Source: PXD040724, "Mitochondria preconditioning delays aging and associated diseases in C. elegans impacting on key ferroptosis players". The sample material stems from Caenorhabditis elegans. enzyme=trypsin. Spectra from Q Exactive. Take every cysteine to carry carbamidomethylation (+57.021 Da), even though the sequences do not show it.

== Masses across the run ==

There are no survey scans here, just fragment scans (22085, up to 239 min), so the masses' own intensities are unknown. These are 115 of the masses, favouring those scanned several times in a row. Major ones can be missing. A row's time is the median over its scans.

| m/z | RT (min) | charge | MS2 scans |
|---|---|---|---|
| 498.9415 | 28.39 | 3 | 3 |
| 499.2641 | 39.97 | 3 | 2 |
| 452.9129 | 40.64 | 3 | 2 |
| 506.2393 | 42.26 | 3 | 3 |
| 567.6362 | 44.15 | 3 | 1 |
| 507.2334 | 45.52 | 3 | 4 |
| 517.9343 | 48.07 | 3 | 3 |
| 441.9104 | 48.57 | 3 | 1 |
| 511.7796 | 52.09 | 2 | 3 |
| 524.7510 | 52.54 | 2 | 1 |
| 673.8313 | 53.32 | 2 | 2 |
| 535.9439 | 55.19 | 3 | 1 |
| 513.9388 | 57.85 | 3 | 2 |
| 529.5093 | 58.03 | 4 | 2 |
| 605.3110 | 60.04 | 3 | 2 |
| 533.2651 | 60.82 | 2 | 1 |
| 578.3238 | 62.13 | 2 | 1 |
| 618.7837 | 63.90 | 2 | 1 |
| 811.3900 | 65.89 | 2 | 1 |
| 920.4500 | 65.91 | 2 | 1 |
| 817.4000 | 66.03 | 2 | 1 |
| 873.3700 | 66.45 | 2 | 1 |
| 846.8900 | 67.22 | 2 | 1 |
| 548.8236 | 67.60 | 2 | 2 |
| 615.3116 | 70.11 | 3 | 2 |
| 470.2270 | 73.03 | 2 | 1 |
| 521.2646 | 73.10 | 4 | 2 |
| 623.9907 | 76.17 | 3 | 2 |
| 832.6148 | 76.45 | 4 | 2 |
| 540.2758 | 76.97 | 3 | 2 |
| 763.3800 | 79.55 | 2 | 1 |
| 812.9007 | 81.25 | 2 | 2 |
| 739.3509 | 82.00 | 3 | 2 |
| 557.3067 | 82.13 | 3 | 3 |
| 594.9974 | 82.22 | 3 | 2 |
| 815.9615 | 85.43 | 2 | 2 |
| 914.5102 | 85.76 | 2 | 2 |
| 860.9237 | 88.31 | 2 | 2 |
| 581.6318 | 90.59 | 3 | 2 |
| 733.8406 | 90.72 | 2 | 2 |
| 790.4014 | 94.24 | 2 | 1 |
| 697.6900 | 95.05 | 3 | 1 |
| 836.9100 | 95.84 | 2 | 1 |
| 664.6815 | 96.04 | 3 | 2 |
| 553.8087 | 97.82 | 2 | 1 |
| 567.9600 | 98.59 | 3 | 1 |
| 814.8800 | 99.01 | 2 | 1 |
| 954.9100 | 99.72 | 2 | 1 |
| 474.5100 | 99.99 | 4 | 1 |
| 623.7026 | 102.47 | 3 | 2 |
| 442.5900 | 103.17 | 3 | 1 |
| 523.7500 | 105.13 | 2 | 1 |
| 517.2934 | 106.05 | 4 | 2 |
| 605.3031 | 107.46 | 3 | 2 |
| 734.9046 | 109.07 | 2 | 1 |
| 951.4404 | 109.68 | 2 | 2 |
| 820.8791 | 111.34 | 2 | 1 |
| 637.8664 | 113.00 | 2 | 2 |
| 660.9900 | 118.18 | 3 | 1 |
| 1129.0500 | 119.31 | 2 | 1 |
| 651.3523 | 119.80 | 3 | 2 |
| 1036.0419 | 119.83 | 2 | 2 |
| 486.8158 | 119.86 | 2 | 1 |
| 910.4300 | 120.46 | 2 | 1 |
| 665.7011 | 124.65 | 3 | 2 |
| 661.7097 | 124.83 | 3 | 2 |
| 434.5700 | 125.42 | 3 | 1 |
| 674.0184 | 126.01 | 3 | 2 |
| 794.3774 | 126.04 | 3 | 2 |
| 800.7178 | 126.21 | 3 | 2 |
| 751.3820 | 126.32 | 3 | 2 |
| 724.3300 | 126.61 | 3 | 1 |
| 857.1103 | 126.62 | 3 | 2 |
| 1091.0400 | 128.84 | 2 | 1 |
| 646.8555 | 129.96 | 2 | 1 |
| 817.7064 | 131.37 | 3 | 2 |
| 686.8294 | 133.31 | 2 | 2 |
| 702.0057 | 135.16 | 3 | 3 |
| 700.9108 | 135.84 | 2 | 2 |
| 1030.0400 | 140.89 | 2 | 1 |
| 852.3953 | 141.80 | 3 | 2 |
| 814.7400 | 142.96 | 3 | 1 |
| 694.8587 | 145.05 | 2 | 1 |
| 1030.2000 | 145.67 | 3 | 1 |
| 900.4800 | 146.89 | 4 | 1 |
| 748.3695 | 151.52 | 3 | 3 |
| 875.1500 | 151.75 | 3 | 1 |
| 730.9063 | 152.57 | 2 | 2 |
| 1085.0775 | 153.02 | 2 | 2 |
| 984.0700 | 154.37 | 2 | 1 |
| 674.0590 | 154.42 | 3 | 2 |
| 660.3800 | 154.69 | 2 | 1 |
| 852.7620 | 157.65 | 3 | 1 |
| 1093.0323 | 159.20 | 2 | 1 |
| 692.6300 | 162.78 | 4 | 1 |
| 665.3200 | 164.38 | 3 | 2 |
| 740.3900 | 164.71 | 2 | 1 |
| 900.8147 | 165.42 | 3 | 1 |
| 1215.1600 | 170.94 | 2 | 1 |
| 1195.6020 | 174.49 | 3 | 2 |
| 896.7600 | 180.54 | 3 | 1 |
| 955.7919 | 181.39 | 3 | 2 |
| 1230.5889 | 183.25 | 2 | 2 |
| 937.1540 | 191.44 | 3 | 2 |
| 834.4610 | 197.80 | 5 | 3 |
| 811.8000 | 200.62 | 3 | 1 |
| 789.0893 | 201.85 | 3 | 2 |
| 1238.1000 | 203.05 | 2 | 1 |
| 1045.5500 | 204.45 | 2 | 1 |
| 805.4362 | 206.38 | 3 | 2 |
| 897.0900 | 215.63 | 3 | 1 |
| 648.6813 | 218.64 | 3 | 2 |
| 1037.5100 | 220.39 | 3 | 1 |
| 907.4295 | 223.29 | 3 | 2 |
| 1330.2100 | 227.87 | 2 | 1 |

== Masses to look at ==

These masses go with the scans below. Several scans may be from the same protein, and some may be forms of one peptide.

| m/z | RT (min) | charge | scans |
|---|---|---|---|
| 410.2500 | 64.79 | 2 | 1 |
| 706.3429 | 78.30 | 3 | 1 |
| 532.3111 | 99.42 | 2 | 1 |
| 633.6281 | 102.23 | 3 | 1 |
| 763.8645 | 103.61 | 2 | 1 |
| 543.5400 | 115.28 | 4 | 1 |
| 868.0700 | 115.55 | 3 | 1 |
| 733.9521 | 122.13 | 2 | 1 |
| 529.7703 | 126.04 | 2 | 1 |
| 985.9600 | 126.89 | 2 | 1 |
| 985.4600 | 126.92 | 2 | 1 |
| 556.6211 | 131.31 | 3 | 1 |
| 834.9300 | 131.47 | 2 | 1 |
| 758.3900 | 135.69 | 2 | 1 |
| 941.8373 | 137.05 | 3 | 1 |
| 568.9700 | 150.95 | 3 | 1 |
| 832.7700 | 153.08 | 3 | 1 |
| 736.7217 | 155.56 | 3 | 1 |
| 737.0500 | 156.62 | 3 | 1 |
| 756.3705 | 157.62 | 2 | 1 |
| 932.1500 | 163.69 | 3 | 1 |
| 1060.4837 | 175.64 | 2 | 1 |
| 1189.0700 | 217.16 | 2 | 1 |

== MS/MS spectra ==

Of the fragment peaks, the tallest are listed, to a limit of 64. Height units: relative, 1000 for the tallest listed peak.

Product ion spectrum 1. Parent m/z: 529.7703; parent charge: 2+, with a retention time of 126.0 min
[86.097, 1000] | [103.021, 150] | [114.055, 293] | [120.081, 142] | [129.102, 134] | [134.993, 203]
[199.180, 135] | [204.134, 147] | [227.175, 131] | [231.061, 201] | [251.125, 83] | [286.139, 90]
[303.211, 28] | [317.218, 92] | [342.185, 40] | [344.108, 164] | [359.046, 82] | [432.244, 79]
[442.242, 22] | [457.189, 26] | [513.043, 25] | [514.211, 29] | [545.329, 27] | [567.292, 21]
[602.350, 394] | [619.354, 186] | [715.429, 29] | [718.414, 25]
Peak assignments:
immonium L/I 86.097
b1 114.055
y1-18 129.102
y2 204.134
int. DD 231.061
int. DLG 286.139
y3 317.218
b3 344.108
y4 432.244
b4 457.189
b5 514.211
y5 545.329
y6 602.350
y7 715.429
Sequence: [+42.0106]-ADDLGLDLGK, very strong

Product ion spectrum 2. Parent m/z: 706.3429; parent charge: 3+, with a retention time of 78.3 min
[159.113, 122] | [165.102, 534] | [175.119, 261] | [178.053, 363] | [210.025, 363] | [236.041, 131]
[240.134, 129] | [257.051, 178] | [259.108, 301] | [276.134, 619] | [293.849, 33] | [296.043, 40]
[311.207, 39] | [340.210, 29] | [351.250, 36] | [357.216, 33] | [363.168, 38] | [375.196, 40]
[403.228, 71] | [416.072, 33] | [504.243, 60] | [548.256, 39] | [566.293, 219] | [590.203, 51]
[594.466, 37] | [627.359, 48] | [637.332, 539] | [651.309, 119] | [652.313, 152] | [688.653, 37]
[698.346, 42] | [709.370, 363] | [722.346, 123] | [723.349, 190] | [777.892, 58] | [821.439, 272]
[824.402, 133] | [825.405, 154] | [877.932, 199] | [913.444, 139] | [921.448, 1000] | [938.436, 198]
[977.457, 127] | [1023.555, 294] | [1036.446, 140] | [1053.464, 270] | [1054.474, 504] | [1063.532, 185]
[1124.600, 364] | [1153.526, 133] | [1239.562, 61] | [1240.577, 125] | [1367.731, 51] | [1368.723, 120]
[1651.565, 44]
Peak assignments:
y1 175.119
b2-17 259.108
b2 276.134
b3 363.168
y3 403.228
y4 566.293
y5 637.332
y7 821.439
y15-18^2 825.405
y16^2 877.932
y17^2 921.448
y9 1023.555
y10 1124.600
y12 1367.731
Sequence: FQSSNDADKTTTLAAYVER, very strong
Probably co-isolated: GLSVDNTAFEEAR, 2+, precursor 704.84. Ions: b4 357.216, y3 375.196, y4 504.243, y5 651.309, y6 722.346

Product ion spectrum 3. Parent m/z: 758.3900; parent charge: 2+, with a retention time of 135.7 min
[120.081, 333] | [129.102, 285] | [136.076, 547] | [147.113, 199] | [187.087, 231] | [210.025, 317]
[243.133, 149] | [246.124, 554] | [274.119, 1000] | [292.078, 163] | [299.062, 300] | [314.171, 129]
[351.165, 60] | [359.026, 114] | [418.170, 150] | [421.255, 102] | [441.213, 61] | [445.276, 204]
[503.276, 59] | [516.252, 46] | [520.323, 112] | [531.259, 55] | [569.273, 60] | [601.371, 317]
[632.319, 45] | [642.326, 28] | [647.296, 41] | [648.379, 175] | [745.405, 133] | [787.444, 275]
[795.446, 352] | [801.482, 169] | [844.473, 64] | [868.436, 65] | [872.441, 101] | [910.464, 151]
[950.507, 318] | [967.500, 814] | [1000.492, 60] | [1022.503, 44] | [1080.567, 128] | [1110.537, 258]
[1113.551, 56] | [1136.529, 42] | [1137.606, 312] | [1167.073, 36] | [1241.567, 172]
Peak assignments:
immonium F 120.081
immonium Y 136.076
b5-18 418.170
y3 421.255
y4 520.323
b6-18 531.259
y12-17^2 642.326
y6 648.379
y7 795.446
y8 910.464
y9 967.500
y10 1080.567
y11 1137.606
Sequence: AGSYGIGDFGAVFVR, strong
Probably co-isolated: SWMCYWGVNALK, 2+, precursor 757.85. Ions: y1 147.113, b2 274.119, y4 445.276, y7 787.444, y8 950.507, y9 1110.537, y10 1241.567

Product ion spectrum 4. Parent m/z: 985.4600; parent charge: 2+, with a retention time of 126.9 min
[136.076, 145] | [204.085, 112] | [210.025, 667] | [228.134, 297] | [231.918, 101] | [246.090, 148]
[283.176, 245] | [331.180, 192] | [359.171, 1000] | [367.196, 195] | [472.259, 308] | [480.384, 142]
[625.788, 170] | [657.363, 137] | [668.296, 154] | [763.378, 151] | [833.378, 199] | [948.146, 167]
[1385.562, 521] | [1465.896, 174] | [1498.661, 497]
Peak assignments:
immonium Y 136.076
b3 228.134
int. GGM 246.090
a4 331.180
b4 359.171
y3 367.196
b5 472.259
y6 668.296
y12 1385.562
y13 1498.661
Sequence: IGGMIINTCGWVDGEGYK, strong

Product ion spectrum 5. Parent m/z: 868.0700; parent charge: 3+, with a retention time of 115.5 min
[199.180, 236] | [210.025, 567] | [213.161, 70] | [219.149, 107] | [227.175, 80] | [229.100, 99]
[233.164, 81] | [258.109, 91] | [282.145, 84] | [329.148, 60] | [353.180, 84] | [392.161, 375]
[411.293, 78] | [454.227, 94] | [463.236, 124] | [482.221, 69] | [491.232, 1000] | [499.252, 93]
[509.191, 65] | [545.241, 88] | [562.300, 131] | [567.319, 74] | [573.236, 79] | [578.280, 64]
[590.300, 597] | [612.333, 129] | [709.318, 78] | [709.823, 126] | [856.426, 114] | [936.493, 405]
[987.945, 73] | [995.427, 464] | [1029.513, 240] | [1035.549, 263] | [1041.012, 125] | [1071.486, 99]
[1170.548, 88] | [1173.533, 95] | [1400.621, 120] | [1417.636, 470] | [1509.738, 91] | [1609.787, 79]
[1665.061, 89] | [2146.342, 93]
Peak assignments:
int. GAE 258.109
int. AEQ 329.148
b4-18 353.180
int. QLPD 454.227
b5-17 482.221
b5 499.252
int. PDSCL 573.236
b6 612.333
y12^2 709.318
y12^2+i 709.823
y7 856.426
y17^2 995.427
b10 1071.486
y10 1173.533
y12-17 1400.621
y12 1417.636
Sequence: IGAEQLPDSCLPFGMEVENHETK as its M+1 isotope, strong

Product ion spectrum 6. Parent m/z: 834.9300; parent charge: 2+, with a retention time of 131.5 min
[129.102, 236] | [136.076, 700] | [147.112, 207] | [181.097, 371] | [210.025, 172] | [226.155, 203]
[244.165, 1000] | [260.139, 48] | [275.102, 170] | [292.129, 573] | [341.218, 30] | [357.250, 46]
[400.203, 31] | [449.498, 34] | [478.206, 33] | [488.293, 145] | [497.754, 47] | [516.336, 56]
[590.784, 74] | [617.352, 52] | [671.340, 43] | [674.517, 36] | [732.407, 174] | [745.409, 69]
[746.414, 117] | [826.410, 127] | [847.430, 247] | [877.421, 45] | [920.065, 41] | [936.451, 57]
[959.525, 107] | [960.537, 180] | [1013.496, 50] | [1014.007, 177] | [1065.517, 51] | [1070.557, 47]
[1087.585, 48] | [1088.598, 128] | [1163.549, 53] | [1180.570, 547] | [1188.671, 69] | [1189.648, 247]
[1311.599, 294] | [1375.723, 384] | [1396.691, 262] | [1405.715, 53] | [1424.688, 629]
Peak assignments:
y1-18 129.102
y1 147.112
y2-18 226.155
y2 244.165
y3 357.250
y4 488.293
b8^2 497.754
b4 516.336
b10^2 590.784
b6 732.407
b7 847.430
y8 936.451
b9 1065.517
b10-17 1163.549
b10 1180.570
b11 1311.599
a12 1396.691
b12 1424.688
Sequence: RVFITDDFADMLPK as its M+1 isotope, very strong

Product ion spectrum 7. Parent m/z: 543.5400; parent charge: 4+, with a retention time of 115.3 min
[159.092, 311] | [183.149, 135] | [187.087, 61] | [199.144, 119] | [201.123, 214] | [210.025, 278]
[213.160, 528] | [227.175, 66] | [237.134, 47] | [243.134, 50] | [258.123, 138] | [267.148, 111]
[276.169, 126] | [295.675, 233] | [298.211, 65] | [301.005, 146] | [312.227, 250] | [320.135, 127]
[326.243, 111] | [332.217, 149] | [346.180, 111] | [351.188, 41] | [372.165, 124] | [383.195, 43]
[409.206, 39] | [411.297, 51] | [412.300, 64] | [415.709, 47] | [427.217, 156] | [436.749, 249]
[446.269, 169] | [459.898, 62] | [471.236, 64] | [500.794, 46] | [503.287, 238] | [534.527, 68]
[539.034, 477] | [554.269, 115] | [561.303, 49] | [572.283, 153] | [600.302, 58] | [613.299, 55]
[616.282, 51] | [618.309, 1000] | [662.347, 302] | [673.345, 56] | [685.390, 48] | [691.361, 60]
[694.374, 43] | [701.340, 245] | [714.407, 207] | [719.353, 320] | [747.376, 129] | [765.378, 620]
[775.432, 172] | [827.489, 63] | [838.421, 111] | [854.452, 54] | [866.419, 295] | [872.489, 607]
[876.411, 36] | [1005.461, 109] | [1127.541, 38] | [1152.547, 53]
Peak assignments:
immonium W 159.092
b3-18 320.135
b7^2 383.195
int. PLTD 427.217
y7^2 436.749
y3 446.269
y8^2 500.794
precursor-17^4 539.034
y4 561.303
int. PLTDW 613.299
y5 662.347
y11-18^2 694.374
b7-18 747.376
b7 765.378
y6 775.432
y7 872.489
b8-18 876.411
b9-18 1005.461
b10-18 1152.547
Sequence: EAHKGLEEEFKPLTDWLK as its M+1 isotope, strong

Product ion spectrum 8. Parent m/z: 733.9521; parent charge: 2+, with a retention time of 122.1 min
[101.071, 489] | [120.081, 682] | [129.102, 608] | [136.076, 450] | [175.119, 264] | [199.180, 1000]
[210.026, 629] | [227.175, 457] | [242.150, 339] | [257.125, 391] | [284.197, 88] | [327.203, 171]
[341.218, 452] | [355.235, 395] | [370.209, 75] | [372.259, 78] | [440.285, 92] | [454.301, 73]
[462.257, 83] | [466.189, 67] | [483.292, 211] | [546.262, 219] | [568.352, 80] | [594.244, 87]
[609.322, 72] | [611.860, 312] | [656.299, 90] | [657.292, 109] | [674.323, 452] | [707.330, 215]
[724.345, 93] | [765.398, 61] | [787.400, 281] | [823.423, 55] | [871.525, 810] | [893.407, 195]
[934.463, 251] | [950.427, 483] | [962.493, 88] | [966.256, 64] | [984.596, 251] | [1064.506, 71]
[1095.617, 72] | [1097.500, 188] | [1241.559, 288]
Peak assignments:
immonium Q 101.071
y1-18 129.102
a2 199.180
b2 227.175
int. IGL 284.197
int. NVI 327.203
b3 355.235
int. LQQ 370.209
b4 483.292
y11-18^2 611.860
y8 871.525
Sequence: LLQQIGLENVIVK, strong
Probably co-isolated: AANDFGWLQCMR, 2+, precursor 734.83. Ions: y1 175.119, b3 257.125, y3 466.189, y4 594.244, y5 707.330, y6 893.407, y7 950.427, y8 1097.500

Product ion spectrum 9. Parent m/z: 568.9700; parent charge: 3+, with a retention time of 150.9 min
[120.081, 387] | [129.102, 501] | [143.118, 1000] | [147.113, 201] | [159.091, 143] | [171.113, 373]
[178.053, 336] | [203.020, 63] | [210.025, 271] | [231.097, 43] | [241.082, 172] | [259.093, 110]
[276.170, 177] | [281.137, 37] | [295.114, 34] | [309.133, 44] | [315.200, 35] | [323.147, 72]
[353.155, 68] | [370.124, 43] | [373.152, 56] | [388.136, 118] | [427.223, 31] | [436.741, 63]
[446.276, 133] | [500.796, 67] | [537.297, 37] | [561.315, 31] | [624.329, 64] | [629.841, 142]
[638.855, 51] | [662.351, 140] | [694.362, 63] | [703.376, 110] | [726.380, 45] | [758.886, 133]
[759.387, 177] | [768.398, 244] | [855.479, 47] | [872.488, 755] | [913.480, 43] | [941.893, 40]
Peak assignments:
immonium F 120.081
y1-18 129.102
a2 143.118
y1 147.113
immonium W 159.091
b2 171.113
int. EE-28 231.097
int. EE-18 241.082
int. EE 259.093
int. FK 276.170
int. EEE-18 370.124
int. EEE 388.136
y7^2 436.741
y3 446.276
y8^2 500.796
y10-18^2 629.841
y10^2 638.855
y5 662.351
y11-18^2 694.362
y11^2 703.376
int. PLTDWL 726.380
y12-18^2 758.886
y12-17^2 759.387
y7 872.488
Sequence: GLEEEFKPLTDWLK, strong

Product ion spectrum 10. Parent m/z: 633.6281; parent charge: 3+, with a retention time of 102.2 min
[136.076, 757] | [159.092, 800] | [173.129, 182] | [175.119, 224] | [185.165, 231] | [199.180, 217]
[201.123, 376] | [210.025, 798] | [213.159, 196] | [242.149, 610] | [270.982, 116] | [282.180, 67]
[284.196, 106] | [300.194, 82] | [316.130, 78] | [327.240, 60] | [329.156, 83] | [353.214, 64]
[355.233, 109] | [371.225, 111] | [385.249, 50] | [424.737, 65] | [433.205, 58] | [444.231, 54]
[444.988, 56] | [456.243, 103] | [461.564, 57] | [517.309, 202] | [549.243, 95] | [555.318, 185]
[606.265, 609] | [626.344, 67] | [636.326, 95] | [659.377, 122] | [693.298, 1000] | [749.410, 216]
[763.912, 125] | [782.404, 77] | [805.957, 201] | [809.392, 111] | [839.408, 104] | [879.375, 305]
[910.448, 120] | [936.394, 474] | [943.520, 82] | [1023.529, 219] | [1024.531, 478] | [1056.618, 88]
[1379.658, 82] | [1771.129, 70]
Peak assignments:
immonium Y 136.076
immonium W 159.092
y1 175.119
int. LV-28 185.165
int. LV 213.159
int. ALV 284.196
int. ALVA 355.233
int. SALV 371.225
b5 456.243
y4 549.243
b6 555.318
y5 606.265
b7 626.344
y6 693.298
b9-18 782.404
y7 879.375
y8 936.394
Sequence: SPSALVASSYGWSGNMER, very strong

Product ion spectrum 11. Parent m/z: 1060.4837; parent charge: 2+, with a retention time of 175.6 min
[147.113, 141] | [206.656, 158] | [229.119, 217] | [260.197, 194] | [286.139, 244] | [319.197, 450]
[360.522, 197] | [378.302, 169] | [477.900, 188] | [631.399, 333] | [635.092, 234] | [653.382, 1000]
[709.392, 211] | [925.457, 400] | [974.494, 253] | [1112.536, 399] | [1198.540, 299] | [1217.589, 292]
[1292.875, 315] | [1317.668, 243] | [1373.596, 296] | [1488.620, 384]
Peak assignments:
y1 147.113
b2 229.119
y2 260.197
b3 286.139
y6 709.392
y8 925.457
Sequence: LDGAQFDDFWSEFSTNIK, strong

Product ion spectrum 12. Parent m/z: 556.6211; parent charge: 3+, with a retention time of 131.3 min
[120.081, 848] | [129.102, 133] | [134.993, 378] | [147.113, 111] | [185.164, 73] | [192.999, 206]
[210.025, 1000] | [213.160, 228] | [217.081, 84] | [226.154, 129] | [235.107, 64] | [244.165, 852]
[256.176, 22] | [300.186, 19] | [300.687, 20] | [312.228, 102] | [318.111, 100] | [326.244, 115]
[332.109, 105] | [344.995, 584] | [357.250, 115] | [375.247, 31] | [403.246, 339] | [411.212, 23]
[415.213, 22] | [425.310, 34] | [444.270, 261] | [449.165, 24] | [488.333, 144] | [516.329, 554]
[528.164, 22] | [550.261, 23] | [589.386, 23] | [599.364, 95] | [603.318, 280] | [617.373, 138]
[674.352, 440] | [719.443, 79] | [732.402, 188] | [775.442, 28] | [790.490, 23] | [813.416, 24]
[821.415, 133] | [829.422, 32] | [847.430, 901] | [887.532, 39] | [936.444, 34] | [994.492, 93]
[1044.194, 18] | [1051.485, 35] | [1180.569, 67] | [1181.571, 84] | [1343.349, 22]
Peak assignments:
b2-17^2 120.081
y1-18 129.102
y1 147.113
int. TD 217.081
y2-18 226.154
y2 244.165
b2 256.176
b5-18^2 300.186
int. ADM 318.111
int. TDD 332.109
y3 357.250
a3 375.247
b3 403.246
y7^2 411.212
b7-18^2 415.213
int. DDFA 449.165
a4 488.333
b4 516.329
b5-18 599.364
y5 603.318
b5 617.373
y6 674.352
b6 732.402
y7 821.415
b7-18 829.422
b7 847.430
y8 936.444
b8 994.492
y9 1051.485
b10 1180.569
b10+i 1181.571
Sequence: RVFITDDFADMLPK, very strong

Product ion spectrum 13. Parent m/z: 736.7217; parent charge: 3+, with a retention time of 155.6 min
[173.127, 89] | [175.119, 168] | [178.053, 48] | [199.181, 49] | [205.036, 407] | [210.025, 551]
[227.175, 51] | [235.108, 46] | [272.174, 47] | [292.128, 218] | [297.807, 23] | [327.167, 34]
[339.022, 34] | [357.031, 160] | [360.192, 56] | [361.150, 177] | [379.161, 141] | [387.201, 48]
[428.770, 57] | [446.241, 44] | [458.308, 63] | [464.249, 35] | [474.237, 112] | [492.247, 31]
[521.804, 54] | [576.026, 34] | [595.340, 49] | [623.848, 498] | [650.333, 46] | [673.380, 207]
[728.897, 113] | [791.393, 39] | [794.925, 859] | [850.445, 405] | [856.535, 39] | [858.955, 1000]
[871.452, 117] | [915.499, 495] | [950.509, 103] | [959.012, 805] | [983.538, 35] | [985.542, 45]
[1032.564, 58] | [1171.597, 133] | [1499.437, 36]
Peak assignments:
y1 175.119
int. FS 235.108
b3 292.128
b4-18 361.150
b4 379.161
y7^2 428.770
y4 458.308
a5 464.249
b5-18 474.237
b5 492.247
y9^2 521.804
y10^2 595.340
y11^2 623.848
y12^2 673.380
y13-17^2 728.897
y14^2 794.925
y15-17^2 850.445
y7 856.535
y15^2 858.955
y16^2 915.499
y17^2 959.012
Sequence: SGFSLQDQVGFADRIEAVLR, very strong

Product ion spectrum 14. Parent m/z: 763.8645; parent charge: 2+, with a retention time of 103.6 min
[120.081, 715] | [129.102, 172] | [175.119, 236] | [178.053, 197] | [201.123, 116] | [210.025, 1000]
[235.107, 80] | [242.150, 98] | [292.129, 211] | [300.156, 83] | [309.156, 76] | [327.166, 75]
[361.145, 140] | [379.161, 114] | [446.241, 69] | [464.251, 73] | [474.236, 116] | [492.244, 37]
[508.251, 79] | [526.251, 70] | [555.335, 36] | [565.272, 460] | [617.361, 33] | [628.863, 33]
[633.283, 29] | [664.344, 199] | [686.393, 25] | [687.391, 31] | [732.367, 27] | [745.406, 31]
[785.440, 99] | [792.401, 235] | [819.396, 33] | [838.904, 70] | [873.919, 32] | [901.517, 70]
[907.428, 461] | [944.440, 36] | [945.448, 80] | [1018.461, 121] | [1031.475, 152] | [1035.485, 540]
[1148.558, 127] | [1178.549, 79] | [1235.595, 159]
Against scan 13, this peptide measures about 681.43 Da lighter. Recurring here: scan 13's b3, b4, b5 and y1.
Peak assignments:
immonium F 120.081
y1 175.119
int. SL 201.123
int. FS 235.107
int. LQ 242.150
b3 292.129
b4 379.161
a5 464.251
b5-18 474.236
b5 492.244
y4 508.251
y5 565.272
y6 664.344
y7 792.401
y8 907.428
b9-18 944.440
y9-17 1018.461
y9 1035.485
y11 1235.595
Sequence: SGFSLQDQVGFADR, very strong

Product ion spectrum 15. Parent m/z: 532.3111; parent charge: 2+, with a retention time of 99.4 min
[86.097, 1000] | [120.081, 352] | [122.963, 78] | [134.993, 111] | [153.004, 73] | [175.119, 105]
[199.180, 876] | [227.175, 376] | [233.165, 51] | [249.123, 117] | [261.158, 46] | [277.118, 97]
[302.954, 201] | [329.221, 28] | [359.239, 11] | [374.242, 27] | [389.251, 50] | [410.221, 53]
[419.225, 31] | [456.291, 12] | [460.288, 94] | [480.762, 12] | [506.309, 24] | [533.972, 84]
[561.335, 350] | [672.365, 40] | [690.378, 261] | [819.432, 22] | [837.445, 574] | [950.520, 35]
Peak assignments:
immonium L/I 86.097
immonium F 120.081
y1 175.119
a2 199.180
b2 227.175
int. LF-28 233.165
int. FE-28 249.123
int. LF 261.158
int. FE 277.118
b3 374.242
y3 389.251
y7-18^2 410.221
y7^2 419.225
y4 460.288
y5 561.335
y6-18 672.365
y6 690.378
y7-18 819.432
y7 837.445
Sequence: LLFETATLR, very strong

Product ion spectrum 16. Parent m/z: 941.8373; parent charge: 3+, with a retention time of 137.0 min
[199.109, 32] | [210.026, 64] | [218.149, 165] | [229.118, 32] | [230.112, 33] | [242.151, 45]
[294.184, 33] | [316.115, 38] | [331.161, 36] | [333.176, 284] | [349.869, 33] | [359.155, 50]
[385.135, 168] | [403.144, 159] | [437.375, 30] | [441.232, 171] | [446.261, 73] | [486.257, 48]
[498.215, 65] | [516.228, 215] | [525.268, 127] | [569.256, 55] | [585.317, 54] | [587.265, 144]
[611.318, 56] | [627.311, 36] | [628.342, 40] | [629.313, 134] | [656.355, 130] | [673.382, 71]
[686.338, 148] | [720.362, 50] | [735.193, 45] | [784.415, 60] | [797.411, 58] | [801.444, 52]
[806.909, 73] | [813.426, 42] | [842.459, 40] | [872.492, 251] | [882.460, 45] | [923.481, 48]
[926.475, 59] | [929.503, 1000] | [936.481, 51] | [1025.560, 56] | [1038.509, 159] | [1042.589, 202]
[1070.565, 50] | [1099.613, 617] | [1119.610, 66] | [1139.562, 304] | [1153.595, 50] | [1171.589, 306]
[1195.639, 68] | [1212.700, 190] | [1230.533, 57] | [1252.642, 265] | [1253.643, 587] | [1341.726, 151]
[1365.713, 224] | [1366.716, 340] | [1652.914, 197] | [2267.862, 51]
Peak assignments:
int. PT 199.109
y2 218.149
int. EV 229.118
b3 230.112
int. IGA 242.151
int. GEE 316.115
a4 331.161
y3 333.176
b4 359.155
int. PTLE 441.232
y4 446.261
int. VEEK 486.257
b6-18 569.256
b6 587.265
y6-17 656.355
y6 673.382
b7 686.338
y7-17 784.415
b15-18^2 797.411
y7 801.444
y8 872.492
b17-18^2 882.460
y9 929.503
y10-17 1025.560
y10 1042.589
y11 1099.613
b11 1171.589
y12 1212.700
y13 1341.726
y16 1652.914
Sequence: TAGEEVVEEKVPTLEIGIGAQNLIDAK, very strong

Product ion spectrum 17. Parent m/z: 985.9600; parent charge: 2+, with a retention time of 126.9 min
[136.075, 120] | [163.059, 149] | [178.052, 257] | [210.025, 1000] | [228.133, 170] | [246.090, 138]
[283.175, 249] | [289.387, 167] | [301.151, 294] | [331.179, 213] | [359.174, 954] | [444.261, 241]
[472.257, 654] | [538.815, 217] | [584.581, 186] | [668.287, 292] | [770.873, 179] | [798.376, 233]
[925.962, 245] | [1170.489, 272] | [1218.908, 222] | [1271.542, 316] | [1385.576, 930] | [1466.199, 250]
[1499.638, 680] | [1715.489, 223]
Peak assignments:
immonium Y 136.075
b3 228.133
int. GGM 246.090
a4 331.179
b4 359.174
a5 444.261
b5 472.257
y6 668.287
y10 1170.489
y11 1271.542
y12 1385.576
Sequence: IGGMIINTCGWVDGEGYK as its M+1 isotope, strong

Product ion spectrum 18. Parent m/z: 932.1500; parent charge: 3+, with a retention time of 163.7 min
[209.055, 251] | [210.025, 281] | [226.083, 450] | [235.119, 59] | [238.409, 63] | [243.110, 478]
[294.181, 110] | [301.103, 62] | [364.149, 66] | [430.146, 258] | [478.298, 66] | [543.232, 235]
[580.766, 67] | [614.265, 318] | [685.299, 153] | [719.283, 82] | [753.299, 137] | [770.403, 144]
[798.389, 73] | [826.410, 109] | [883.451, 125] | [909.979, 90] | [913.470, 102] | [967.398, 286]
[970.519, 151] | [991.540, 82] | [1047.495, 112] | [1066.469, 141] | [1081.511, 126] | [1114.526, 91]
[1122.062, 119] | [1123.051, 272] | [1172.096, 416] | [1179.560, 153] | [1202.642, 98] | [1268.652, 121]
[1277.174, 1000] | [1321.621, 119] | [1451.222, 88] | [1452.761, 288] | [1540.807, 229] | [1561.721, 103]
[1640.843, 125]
Peak assignments:
b2-17 226.083
b2 243.110
y2 294.181
int. YEA 364.149
y4 478.298
y6 770.403
y8 970.519
y20^2 1122.062
y13 1452.761
y15 1640.843
Sequence: NQPIVFNFGHTSPSANLSLYEALFK, strong

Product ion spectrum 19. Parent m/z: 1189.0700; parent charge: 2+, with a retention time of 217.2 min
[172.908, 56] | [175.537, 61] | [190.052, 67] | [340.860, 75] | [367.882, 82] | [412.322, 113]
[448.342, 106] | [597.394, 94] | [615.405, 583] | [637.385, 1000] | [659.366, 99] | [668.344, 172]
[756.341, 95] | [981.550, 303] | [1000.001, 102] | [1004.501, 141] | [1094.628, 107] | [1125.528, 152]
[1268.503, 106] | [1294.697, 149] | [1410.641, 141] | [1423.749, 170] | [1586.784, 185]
Peak assignments:
y5 668.344
y8 981.550
y9 1094.628
y11 1294.697
y12 1423.749
y13 1586.784
Sequence: GAWPDYTYEEALTLVYQVMK, strong

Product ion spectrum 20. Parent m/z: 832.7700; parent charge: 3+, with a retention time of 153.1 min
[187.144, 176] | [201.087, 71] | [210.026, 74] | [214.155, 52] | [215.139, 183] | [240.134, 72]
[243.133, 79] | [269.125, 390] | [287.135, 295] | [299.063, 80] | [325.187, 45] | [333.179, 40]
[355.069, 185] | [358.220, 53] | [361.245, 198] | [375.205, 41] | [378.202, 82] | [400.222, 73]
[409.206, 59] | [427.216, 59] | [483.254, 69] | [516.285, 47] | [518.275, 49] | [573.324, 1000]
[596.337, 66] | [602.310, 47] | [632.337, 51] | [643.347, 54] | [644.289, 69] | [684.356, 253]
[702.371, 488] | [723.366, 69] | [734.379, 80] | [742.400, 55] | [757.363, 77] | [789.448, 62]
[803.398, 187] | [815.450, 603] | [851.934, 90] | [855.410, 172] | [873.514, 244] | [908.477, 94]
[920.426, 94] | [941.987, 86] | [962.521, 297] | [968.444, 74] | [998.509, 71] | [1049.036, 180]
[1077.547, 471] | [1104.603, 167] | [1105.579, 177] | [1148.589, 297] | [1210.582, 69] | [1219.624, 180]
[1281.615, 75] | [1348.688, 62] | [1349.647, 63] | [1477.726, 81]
Peak assignments:
int. IT-28 187.144
int. EA 201.087
int. IT 215.139
int. LE 243.133
b3-18 269.125
b3 287.135
y3 361.245
int. TLY 378.202
b4 400.222
b5-18 483.254
y5 573.324
b6-18 596.337
y6-18 684.356
y6 702.371
y14^2 803.398
y7 815.450
y8 962.521
y9 1077.547
y10 1148.589
y11 1219.624
y12 1348.688
y13 1477.726
Sequence: GTQITLYLKEEAADFLEPDTLK as its M+1 isotope, very strong

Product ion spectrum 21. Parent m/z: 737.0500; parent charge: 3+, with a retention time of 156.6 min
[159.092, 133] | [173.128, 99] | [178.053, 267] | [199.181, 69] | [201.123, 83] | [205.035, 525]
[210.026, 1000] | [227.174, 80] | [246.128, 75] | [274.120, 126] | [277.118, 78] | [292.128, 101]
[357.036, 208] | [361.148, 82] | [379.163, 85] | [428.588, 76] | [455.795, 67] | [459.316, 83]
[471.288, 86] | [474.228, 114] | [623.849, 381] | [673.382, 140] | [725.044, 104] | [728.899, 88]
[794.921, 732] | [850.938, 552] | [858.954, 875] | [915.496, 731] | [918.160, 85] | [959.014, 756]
Peak assignments:
int. SL-28 173.128
int. SL 201.123
b3-18 274.120
b3 292.128
b4-18 361.148
b4 379.163
b5-18 474.228
y11^2 623.849
y12^2 673.382
y13-17^2 728.899
y14^2 794.921
y15^2 858.954
y16^2 915.496
y17^2 959.014
Sequence: SGFSLQDQVGFADRIEAVLR as its M+1 isotope, strong

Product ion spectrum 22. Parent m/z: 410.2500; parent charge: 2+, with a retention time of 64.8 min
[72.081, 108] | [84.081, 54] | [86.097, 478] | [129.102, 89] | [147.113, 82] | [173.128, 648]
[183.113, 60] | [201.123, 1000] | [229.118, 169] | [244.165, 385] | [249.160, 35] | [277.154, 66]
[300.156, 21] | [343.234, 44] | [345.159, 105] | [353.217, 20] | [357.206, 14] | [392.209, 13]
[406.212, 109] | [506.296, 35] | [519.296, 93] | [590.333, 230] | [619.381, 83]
Peak assignments:
immonium V 72.081
immonium K-17 84.081
immonium L/I 86.097
y1-18 129.102
y1 147.113
a2 173.128
b2-18 183.113
b2 201.123
y2 244.165
int. LY-28 249.160
int. LY 277.154
y3 343.234
y4 506.296
y5 619.381
Sequence: SILYVPK, very strong
Probably co-isolated: DLAICVK, 2+, precursor 409.73. Ions: b2 229.118, b3 300.156, y3 406.212, y4 519.296, y5 590.333

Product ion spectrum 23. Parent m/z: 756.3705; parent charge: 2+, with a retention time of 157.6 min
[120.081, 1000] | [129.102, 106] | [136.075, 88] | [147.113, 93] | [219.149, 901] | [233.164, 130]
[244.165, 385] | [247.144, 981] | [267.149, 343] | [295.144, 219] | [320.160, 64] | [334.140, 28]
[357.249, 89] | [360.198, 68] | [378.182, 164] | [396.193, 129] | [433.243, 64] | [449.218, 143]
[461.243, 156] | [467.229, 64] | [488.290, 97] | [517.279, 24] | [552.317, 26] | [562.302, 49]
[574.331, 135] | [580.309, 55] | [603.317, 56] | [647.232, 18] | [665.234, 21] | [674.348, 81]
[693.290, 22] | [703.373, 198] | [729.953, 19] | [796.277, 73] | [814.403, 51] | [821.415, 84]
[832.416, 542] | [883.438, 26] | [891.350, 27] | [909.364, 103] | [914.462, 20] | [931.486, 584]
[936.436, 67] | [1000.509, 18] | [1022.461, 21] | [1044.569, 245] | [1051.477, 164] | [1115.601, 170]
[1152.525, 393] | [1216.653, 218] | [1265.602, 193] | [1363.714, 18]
Against scan 12, the neutral mass is about 156.12 Da lighter. Shared peaks include scan 12's y1, y2, y3, y5, y6, y7, y8 and y9.
Peak assignments:
immonium F 120.081
y1-18 129.102
y1 147.113
a2 219.149
y2 244.165
b2 247.144
int. DFA 334.140
y3 357.249
y4 488.290
y5 603.317
y6 674.348
y7 821.415
y8 936.436
y9 1051.477
y10 1152.525
y11 1265.602
Sequence: VFITDDFADMLPK, strong

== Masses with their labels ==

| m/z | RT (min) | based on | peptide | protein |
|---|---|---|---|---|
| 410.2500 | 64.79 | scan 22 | SILYVPK | enpl-1 |
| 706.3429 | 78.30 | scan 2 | FQSSNDADKTTTLAAYVER | enpl-1 |
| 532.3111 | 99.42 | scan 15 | LLFETATLR | enpl-1 |
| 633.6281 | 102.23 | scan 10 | SPSALVASSYGWSGNMER | enpl-1 |
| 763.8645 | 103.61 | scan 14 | SGFSLQDQVGFADR | enpl-1 |
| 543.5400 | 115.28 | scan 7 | EAHKGLEEEFKPLTDWLK as its M+1 isotope | enpl-1 |
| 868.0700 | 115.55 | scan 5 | IGAEQLPDSCLPFGMEVENHETK as its M+1 isotope | clpf-1 |
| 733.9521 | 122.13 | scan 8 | LLQQIGLENVIVK | dod-18 |
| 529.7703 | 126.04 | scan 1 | [+42.0106]-ADDLGLDLGK | eif-2beta |
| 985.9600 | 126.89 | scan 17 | IGGMIINTCGWVDGEGYK as its M+1 isotope | clpf-1 |
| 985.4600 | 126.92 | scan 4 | IGGMIINTCGWVDGEGYK | clpf-1 |
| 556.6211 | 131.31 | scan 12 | RVFITDDFADMLPK | enpl-1 |
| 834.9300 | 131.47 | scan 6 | RVFITDDFADMLPK as its M+1 isotope | enpl-1 |
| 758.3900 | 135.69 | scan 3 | AGSYGIGDFGAVFVR | dod-18 |
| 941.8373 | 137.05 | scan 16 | TAGEEVVEEKVPTLEIGIGAQNLIDAK | eif-2beta |
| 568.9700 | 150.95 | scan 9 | GLEEEFKPLTDWLK | enpl-1 |
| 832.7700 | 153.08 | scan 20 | GTQITLYLKEEAADFLEPDTLK as its M+1 isotope | enpl-1 |
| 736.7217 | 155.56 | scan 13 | SGFSLQDQVGFADRIEAVLR | enpl-1 |
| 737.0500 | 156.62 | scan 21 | SGFSLQDQVGFADRIEAVLR as its M+1 isotope | enpl-1 |
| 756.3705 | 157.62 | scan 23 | VFITDDFADMLPK | enpl-1 |
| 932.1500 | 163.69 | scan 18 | NQPIVFNFGHTSPSANLSLYEALFK | clpf-1 |
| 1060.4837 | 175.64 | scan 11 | LDGAQFDDFWSEFSTNIK | enpl-1 |
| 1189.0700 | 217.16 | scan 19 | GAWPDYTYEEALTLVYQVMK | eif-2beta |

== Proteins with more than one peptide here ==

- Scans 1, 16 and 19: 3 peptides of Eukaryotic translation initiation factor 2 subunit 2 (eif-2beta, Q21230). These scans cover residues 2-11 and 55-101 of its 250 residues.
- Scans 2, 6, 7, 9, 10, 11, 12, 13, 14, 15, 20, 21, 22 and 23: 12 peptides of Endoplasmin homolog (enpl-1, Q22235). These scans cover residues 232-253, 364-370, 393-406, 453-470, 489-507, 583-600, 620-637 and 693-721 of its 760 residues.
- Scans 3 and 8: 2 peptides of Nucleotide PPase (dod-18, Q18851). These scans cover residues 18-30 and 156-170 of its 197 residues.
- Scans 4, 5, 17 and 18: 3 peptides of Protein clpf-1 (clpf-1, P52874). These scans cover residues 181-205, 223-240 and 330-352 of its 428 residues.